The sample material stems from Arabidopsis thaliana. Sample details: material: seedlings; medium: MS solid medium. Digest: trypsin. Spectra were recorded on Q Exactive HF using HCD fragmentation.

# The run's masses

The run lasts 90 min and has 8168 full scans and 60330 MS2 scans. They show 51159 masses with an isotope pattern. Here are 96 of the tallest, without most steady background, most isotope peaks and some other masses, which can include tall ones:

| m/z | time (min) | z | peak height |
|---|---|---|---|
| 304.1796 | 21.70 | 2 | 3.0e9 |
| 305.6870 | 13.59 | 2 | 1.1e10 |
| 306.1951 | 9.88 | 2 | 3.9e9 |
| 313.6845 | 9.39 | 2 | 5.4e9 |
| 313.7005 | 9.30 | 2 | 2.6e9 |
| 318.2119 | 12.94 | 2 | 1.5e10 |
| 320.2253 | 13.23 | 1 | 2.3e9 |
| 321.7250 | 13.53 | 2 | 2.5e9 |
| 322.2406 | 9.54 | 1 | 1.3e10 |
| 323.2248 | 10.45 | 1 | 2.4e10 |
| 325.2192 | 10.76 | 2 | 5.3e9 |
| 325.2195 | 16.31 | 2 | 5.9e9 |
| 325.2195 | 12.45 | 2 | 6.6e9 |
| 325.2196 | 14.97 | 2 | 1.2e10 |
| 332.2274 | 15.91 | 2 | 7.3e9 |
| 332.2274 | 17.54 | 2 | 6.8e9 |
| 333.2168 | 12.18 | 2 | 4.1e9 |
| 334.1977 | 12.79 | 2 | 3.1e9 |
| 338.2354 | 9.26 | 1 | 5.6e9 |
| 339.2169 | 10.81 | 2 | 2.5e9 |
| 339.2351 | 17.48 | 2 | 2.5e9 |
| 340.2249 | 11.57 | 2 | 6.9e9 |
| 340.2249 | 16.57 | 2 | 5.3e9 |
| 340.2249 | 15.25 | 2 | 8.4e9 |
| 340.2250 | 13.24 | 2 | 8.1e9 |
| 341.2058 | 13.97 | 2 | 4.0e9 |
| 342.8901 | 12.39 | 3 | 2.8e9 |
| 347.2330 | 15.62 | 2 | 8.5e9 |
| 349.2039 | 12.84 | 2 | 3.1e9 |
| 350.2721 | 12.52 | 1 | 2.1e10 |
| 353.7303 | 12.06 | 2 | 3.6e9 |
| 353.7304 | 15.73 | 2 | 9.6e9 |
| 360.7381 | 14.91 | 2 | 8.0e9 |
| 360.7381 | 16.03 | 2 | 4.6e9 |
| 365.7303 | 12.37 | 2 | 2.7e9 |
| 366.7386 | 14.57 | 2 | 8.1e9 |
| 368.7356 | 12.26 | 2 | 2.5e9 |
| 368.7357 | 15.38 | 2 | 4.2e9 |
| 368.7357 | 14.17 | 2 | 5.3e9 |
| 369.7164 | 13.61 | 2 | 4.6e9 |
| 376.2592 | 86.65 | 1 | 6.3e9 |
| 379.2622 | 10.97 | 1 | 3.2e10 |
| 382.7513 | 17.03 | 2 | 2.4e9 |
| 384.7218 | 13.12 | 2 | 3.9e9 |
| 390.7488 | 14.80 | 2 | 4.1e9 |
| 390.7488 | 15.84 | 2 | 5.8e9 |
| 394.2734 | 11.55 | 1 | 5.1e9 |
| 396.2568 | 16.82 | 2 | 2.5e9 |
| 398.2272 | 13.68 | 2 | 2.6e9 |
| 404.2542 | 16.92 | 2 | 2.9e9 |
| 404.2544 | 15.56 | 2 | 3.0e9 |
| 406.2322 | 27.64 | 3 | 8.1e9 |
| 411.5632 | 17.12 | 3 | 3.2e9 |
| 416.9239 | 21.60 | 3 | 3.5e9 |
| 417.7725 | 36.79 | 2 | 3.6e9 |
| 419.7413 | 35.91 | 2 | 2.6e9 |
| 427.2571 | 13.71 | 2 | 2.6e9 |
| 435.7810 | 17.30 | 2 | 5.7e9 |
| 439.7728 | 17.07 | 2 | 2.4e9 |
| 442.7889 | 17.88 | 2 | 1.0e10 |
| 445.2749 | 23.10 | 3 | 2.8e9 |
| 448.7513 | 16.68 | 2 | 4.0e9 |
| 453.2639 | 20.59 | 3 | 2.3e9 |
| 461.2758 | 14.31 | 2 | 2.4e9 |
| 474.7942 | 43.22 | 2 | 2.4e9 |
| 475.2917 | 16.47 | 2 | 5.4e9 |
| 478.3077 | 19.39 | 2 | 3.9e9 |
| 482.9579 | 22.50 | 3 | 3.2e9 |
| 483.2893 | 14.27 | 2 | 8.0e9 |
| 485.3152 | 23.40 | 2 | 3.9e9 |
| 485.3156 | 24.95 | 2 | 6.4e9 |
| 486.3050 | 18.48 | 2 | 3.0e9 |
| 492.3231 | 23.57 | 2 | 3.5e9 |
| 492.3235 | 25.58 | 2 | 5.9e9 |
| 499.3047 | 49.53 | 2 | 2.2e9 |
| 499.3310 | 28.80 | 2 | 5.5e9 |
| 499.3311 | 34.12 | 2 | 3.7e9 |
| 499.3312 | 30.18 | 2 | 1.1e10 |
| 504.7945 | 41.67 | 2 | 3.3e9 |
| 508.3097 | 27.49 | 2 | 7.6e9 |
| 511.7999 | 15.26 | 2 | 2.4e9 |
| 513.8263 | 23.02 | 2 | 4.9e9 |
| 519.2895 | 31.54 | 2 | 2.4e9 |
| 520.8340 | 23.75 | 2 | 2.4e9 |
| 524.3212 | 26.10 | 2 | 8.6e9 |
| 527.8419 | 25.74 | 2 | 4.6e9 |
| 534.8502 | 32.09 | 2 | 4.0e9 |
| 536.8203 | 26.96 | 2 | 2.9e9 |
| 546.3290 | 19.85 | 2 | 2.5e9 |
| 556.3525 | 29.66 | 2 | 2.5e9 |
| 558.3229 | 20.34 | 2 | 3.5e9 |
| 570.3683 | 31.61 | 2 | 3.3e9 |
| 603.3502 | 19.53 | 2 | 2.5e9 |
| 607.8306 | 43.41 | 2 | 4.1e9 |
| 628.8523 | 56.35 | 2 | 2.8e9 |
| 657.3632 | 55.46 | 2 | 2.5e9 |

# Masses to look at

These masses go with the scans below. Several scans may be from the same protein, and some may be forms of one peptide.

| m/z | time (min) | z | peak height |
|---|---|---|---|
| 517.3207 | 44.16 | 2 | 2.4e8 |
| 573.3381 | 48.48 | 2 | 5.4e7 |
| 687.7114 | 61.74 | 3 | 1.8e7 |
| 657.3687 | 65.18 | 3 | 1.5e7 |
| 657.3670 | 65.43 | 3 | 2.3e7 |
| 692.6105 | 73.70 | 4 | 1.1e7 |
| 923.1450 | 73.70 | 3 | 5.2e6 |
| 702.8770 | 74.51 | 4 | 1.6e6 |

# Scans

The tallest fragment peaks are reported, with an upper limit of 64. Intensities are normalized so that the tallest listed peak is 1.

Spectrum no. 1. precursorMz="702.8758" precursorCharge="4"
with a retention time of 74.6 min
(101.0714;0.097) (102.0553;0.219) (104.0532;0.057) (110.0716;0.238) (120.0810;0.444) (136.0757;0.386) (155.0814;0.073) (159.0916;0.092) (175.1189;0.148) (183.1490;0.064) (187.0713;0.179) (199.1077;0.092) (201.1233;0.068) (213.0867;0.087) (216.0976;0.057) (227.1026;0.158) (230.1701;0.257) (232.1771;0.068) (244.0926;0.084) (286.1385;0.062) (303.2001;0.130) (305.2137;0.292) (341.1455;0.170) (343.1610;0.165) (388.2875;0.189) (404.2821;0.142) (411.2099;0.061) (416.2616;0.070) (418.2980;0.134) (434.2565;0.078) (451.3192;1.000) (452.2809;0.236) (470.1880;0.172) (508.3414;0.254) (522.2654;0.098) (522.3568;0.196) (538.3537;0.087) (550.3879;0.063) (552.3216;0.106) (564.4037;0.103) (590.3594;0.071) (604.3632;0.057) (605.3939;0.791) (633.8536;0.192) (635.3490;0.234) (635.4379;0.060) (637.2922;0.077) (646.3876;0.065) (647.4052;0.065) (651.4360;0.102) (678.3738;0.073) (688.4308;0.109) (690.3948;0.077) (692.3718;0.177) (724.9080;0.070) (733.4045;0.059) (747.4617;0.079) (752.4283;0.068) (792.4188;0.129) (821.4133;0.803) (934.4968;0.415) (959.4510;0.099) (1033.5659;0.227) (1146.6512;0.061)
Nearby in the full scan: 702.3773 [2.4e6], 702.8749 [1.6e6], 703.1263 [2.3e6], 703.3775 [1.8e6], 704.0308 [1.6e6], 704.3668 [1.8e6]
Peak assignments: 451.3192 (y1), 508.3414 (y2), 605.3939 (y3), 303.2001 (y3++), 752.4283 (y4), 522.2654 (b2), 635.3490 (b3), 692.3718 (b4), 821.4133 (b5), 934.4968 (b6), 1033.5659 (b7), 1146.6512 (b8), 688.4308 (y4-CH4SO), 341.1455 (internal-PEN), 470.1880 (internal-PENE), 102.0553 (Imm-E), 104.0532 (Imm-M), 305.2137 (cleaved tag)
Proposed peptide: [TMTpro]-C[Carbamidomethyl]GLGELVLPENEPGSSIM[Oxidation]PGK[TMTpro] (confidence 99%)
Source protein: Fumarate hydratase 1, mitochondrial (FUM1, P93033)

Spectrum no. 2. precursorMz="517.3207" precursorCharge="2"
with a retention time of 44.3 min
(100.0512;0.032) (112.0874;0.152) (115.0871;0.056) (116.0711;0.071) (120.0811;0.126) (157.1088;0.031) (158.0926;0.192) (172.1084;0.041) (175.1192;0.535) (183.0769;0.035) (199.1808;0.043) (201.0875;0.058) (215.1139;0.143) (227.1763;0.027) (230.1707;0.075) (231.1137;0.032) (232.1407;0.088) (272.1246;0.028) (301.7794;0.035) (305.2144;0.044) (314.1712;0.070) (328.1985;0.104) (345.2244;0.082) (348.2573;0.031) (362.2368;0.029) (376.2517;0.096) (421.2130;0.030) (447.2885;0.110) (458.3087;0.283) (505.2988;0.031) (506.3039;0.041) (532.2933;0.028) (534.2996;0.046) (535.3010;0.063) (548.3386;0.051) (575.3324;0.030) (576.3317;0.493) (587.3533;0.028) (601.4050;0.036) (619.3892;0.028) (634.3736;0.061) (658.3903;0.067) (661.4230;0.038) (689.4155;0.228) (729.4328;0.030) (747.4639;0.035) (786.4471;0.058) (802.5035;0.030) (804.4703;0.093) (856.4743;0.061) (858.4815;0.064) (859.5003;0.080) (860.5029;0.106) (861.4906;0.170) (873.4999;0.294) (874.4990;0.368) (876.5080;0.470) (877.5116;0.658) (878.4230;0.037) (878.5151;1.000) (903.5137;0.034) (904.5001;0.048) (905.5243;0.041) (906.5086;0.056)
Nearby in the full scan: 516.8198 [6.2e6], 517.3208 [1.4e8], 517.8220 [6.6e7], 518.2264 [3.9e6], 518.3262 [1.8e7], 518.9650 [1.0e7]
Peak assignments: 175.1192 (y1), 232.1407 (y2), 345.2244 (y3), 458.3087 (y4), 587.3533 (y5), 658.3903 (y6), 376.2517 (b1), 447.2885 (b2), 576.3317 (b3), 689.4155 (b4), 802.5035 (b5), 157.1088 (y1-H2O), 158.0926 (y1-NH3), 215.1139 (y2-NH3), 328.1985 (y3-NH3), 348.2573 (a1), 548.3386 (a3), 661.4230 (a4), 314.1712 (internal-AEI), 112.0874 (Imm-R-NH3), 305.2144 (cleaved tag)
Proposed peptide: [TMTpro]-AAEILGR (confidence 98%)
Source protein: Fumarate hydratase 1, mitochondrial (FUM1, P93033) (or a close relative)

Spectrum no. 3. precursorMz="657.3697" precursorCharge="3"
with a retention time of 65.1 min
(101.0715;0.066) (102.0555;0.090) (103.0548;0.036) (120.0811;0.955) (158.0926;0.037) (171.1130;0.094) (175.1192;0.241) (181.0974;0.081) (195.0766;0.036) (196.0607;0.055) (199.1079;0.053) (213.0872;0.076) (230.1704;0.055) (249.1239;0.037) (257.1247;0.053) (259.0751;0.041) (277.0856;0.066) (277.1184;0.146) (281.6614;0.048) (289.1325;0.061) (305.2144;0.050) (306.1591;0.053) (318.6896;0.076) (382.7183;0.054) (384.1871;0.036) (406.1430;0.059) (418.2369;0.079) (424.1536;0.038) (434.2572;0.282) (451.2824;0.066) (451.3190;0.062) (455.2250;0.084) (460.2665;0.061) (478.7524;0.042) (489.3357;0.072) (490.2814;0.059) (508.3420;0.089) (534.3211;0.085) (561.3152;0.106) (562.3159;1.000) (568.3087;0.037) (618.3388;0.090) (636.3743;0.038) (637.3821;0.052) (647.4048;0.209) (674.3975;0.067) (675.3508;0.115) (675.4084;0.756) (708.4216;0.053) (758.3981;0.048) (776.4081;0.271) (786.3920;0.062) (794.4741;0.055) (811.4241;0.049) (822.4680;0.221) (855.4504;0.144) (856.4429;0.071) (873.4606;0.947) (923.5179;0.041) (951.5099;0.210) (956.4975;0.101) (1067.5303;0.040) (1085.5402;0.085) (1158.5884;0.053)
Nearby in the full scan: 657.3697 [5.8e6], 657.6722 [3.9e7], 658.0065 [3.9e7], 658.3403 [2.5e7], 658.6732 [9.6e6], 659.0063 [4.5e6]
Peak assignments: 451.3190 (y1), 508.3420 (y2), 637.3821 (y3), 708.4216 (y4), 489.3357 (b2), 636.3743 (b3), 101.0715 (Imm-Q), 102.0555 (Imm-E), 305.2144 (cleaved tag)
Proposed peptide: [TMTpro]-AIM[Oxidation]QAAQEVAEGK[TMTpro] (confidence 90%)
Source protein: Fumarate hydratase 1, mitochondrial (FUM1, P93033)
Apparently also in the isolation window: [TMTpro]-EQIFEM[Oxidation]PTGGAAIMR/3 at m/z 657.67, with 175.1192 (y1), 306.1591 (y2), 490.2814 (y4), 561.3152 (y5), 562.3159 (b2), 618.3388 (y6), 776.4081 (y8), 822.4680 (b4), 873.4606 (y9), 951.5099 (b5)

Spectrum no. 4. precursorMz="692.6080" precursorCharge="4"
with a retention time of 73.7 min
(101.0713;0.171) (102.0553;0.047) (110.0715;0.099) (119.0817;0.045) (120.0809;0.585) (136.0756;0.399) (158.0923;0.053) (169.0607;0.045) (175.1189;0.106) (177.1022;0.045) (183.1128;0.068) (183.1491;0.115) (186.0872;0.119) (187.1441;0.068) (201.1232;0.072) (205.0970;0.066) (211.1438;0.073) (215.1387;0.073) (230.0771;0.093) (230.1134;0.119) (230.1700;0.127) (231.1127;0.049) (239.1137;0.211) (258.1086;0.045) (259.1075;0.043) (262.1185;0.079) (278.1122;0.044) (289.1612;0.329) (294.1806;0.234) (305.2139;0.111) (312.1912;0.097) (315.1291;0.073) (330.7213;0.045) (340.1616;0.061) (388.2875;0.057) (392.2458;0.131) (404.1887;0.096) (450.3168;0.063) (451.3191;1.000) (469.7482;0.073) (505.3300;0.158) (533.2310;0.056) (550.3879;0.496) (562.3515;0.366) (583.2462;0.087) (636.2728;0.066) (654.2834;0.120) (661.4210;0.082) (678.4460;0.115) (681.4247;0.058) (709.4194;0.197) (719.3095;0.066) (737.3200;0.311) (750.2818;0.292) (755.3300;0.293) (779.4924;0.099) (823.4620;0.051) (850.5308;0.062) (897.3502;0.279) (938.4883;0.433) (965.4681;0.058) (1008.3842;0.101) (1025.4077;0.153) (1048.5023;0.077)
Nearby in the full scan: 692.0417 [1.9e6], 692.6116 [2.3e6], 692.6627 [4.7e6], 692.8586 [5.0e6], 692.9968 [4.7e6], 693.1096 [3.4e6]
Peak assignments: 451.3191 (y1), 550.3879 (y2), 678.4460 (y3), 779.4924 (y4), 850.5308 (y5), 239.1137 (b2), 340.1616 (b3), 583.2462 (b5), 654.2834 (b6), 755.3300 (b7), 965.4681 (b9), 661.4210 (y3-NH3), 636.2728 (b6-H2O), 737.3200 (b7-H2O), 1048.5023 (b10-H2O), 158.0923 (internal-GQ-CO), 177.1022 (internal-FG-CO), 183.1491 (internal-PL-CO), 186.0872 (internal-GQ), 187.1441 (internal-LT-CO), 205.0970 (internal-FG), 211.1438 (internal-PL), 215.1387 (internal-LT), 230.1134 (internal-TQ), 258.1086 (internal-QE), 262.1185 (internal-FGG), 278.1122 (internal-GGY), 294.1806 (internal-TPL-H2O), 312.1912 (internal-TPL), 315.1291 (internal-QDA), 101.0713 (Imm-Q), 102.0553 (Imm-E), 110.0715 (Imm-H), 120.0809 (Imm-F), 136.0756 (Imm-Y), 305.2139 (cleaved tag)
Proposed peptide: THTQDATPLTLGQEFGGYATQVK[TMTpro] (confidence 99%)
Source protein: Fumarate hydratase 1, mitochondrial (FUM1, P93033)

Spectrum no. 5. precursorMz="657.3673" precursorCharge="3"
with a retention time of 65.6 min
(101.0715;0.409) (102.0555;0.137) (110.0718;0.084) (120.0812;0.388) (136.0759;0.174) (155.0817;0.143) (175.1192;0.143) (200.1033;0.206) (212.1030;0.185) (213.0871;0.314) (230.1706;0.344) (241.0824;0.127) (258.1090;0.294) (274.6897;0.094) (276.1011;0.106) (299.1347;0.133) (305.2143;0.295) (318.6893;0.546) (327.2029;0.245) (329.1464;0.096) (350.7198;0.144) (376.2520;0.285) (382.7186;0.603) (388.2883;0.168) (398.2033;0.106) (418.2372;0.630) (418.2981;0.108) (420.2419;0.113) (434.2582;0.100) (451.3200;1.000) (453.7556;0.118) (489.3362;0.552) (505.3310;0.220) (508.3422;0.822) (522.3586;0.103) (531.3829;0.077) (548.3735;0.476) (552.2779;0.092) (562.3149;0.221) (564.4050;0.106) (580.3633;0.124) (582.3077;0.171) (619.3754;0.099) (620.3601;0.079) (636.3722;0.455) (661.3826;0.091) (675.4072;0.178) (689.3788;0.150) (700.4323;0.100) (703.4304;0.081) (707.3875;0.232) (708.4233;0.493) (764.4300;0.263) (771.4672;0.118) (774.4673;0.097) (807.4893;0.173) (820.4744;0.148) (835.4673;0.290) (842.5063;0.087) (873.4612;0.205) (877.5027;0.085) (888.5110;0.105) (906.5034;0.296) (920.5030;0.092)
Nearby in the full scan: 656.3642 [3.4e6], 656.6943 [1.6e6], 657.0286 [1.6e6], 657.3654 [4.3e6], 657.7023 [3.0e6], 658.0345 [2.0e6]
The same precursor as scan 3. Shared peaks include that scan's b2, b3, y1, y2 and y4.
Peak assignments: 451.3200 (y1), 508.3422 (y2), 708.4233 (y4), 807.4893 (y5), 376.2520 (b1), 489.3362 (b2), 636.3722 (b3), 764.4300 (b4), 835.4673 (b5), 906.5034 (b6), 619.3754 (y3-H2O), 620.3601 (y3-NH3), 700.4323 (b4-CH4SO), 771.4672 (b5-CH4SO), 842.5063 (b6-CH4SO), 258.1090 (internal-AEG), 329.1464 (internal-AQE), 101.0715 (Imm-Q), 102.0555 (Imm-E), 305.2143 (cleaved tag)
Proposed peptide: [TMTpro]-AIM[Oxidation]QAAQEVAEGK[TMTpro] (confidence 99%)
Source protein: Fumarate hydratase 1, mitochondrial (FUM1, P93033)

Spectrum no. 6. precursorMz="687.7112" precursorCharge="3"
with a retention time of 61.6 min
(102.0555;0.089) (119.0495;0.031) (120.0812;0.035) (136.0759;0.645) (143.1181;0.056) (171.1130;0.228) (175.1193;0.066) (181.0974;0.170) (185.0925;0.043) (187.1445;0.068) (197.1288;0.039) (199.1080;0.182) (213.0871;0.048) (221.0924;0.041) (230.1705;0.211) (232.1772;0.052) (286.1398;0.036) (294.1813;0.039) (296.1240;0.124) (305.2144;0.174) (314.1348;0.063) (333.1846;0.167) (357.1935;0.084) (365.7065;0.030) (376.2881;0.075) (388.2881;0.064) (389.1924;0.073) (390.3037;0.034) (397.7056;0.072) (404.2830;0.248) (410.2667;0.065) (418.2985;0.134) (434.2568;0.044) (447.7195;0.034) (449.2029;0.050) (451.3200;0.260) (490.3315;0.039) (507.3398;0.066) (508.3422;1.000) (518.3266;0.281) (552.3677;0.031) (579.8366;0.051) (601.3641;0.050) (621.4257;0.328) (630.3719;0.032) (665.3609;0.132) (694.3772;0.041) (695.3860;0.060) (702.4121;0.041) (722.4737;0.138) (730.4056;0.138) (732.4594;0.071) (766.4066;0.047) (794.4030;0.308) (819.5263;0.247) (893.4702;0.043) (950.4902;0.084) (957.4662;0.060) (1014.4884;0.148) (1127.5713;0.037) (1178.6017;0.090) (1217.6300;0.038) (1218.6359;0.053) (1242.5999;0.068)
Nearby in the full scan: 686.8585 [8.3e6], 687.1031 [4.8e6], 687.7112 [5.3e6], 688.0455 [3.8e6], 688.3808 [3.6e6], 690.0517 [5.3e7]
Peak assignments: 451.3200 (y1), 508.3422 (y2), 621.4257 (y3), 722.4737 (y4), 819.5263 (y5), 410.2667 (y5++), 404.2830 (b1), 518.3266 (b2), 665.3609 (b3), 794.4030 (b4), 957.4662 (b5), 1014.4884 (b6), 1127.5713 (b7), 1242.5999 (b8), 601.3641 (b3-CH4SO), 730.4056 (b4-CH4SO), 893.4702 (b5-CH4SO), 950.4902 (b6-CH4SO), 1178.6017 (b8-CH4SO), 376.2881 (a1), 490.3315 (a2), 766.4066 (a4), 143.1181 (internal-GL-CO), 171.1130 (internal-GL), 181.0974 (internal-PT-H2O), 185.0925 (internal-DP-CO), 199.1080 (internal-PT), 213.0871 (internal-DP), 221.0924 (internal-YG), 286.1398 (internal-GLD), 296.1240 (internal-DPT-H2O), 314.1348 (internal-DPT), 449.2029 (internal-YGLD), 102.0555 (Imm-E), 136.0759 (Imm-Y), 305.2144 (cleaved tag)
Proposed peptide: [TMTpro]-VNM[Oxidation]EYGLDPTIGK[TMTpro] (confidence 99%)
Source protein: Fumarate hydratase 1, mitochondrial (FUM1, P93033)

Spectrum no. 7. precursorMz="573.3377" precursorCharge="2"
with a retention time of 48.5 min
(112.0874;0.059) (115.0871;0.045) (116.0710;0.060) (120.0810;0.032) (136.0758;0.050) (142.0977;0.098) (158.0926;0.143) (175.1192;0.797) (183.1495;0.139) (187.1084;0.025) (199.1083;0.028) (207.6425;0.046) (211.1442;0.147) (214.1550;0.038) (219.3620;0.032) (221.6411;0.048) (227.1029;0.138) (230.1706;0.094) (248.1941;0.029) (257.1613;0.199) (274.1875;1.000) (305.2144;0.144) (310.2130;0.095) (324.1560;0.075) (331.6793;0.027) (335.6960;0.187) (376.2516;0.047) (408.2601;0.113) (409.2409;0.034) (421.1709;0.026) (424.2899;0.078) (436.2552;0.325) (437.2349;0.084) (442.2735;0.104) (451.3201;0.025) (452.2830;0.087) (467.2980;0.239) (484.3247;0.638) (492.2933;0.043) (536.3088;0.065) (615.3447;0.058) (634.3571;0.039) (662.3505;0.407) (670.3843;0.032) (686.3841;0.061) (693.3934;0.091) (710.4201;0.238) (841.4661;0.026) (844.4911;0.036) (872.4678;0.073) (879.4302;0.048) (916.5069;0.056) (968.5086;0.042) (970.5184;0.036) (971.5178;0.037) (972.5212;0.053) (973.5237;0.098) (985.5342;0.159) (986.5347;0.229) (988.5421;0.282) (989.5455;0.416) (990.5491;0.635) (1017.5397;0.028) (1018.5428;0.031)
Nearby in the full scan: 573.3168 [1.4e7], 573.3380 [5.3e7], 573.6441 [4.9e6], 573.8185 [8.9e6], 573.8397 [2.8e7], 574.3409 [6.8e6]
Peak assignments: 175.1192 (y1), 274.1875 (y2), 484.3247 (y4), 710.4201 (y6), 436.2552 (b1), 662.3505 (b3), 158.0926 (y1-NH3), 257.1613 (y2-NH3), 467.2980 (y4-NH3), 693.3934 (y6-NH3), 408.2601 (a1), 634.3571 (a3), 183.1495 (internal-PI-CO), 199.1083 (internal-PE-CO), 211.1442 (internal-PI), 227.1029 (internal-PE), 310.2130 (internal-PIV), 324.1560 (internal-PEP), 536.3088 (internal-PEPIV), 112.0874 (Imm-R-NH3), 305.2144 (cleaved tag)
Proposed peptide: [TMTpro]-MPEPIVR (confidence 75%) / none of these (confidence 25%)
Source protein: Fumarate hydratase 1, mitochondrial (FUM1, P93033) (or a close relative), if the peptide is right

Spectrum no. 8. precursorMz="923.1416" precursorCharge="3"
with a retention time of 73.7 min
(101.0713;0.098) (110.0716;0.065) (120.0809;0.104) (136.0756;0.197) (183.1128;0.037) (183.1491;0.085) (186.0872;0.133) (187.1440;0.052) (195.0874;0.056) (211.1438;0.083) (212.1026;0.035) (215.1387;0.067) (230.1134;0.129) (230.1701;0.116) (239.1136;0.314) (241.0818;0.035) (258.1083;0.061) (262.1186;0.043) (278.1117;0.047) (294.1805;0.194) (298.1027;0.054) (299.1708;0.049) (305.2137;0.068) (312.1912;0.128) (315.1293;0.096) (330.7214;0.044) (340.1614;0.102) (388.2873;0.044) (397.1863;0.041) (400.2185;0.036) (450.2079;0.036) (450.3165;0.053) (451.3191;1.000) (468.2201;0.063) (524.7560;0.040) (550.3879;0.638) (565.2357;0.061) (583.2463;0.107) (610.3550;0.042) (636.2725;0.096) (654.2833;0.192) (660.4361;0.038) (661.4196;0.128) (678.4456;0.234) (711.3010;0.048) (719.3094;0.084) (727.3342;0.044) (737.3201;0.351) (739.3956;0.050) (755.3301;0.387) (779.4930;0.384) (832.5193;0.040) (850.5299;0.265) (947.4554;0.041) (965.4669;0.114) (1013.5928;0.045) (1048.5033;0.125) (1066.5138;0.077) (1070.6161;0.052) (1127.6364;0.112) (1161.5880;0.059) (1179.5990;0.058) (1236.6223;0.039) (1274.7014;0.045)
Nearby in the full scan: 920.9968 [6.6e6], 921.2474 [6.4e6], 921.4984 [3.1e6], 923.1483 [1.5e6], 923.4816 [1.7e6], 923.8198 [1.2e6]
Same neutral mass as scan 4, in a different charge state and at about the same time. Recurring here: that scan's b6, b7, b9, y1, y2, y3, y4 and y5.
Peak assignments: 451.3191 (y1), 550.3879 (y2), 678.4456 (y3), 779.4930 (y4), 850.5299 (y5), 1013.5928 (y6), 1070.6161 (y7), 1127.6364 (y8), 1274.7014 (y9), 239.1136 (b2), 340.1614 (b3), 468.2201 (b4), 583.2463 (b5), 654.2833 (b6), 755.3301 (b7), 965.4669 (b9), 1066.5138 (b10), 1179.5990 (b11), 1236.6223 (b12), 660.4361 (y3-H2O), 661.4196 (y3-NH3), 832.5193 (y5-H2O), 450.2079 (b4-H2O), 565.2357 (b5-H2O), 636.2725 (b6-H2O), 737.3201 (b7-H2O), 947.4554 (b9-H2O), 1048.5033 (b10-H2O), 524.7560 (b10-H2O++), 1161.5880 (b11-H2O), 727.3342 (a7), 183.1491 (internal-PL-CO), 186.0872 (internal-GQ), 187.1440 (internal-LT-CO), 211.1438 (internal-PL), 212.1026 (internal-TQ-H2O), 215.1387 (internal-LT), 230.1134 (internal-TQ), 258.1083 (internal-QE), 262.1186 (internal-FGG), 278.1117 (internal-GGY), 294.1805 (internal-TPL-H2O), 299.1708 (internal-LGQ), 312.1912 (internal-TPL), 315.1293 (internal-QDA), 400.2185 (internal-TLGQ), 610.3550 (internal-PLTLGQ), 101.0713 (Imm-Q), 110.0716 (Imm-H), 120.0809 (Imm-F), 136.0756 (Imm-Y), 305.2137 (cleaved tag)
Proposed peptide: THTQDATPLTLGQEFGGYATQVK[TMTpro] (confidence 99%)
Source protein: Fumarate hydratase 1, mitochondrial (FUM1, P93033)

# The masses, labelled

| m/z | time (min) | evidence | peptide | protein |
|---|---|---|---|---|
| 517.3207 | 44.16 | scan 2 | [TMTpro]-AAEILGR | FUM1 (or a close relative) |
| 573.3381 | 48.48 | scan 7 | [TMTpro]-MPEPIVR (uncertain) | FUM1 (or a close relative), if the peptide is right |
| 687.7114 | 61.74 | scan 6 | [TMTpro]-VNM[Oxidation]EYGLDPTIGK[TMTpro] | FUM1 |
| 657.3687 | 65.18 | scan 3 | [TMTpro]-AIM[Oxidation]QAAQEVAEGK[TMTpro] | FUM1 |
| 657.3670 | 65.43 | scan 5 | [TMTpro]-AIM[Oxidation]QAAQEVAEGK[TMTpro] | FUM1 |
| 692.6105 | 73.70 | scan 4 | THTQDATPLTLGQEFGGYATQVK[TMTpro] | FUM1 |
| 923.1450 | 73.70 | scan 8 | THTQDATPLTLGQEFGGYATQVK[TMTpro] | FUM1 |
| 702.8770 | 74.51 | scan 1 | [TMTpro]-C[Carbamidomethyl]GLGELVLPENEPGSSIM[Oxidation]PGK[TMTpro] | FUM1 |

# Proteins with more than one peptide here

- Scans 1, 2, 3, 4, 5, 6 and 8: 5 peptides of Fumarate hydratase 1, mitochondrial (FUM1, P93033). These scans cover residues 88-113, 143-149, 215-237 and 332-352 of its 492 residues. 1 of the peptides could also come from a close relative. Scan 7 may belong here too.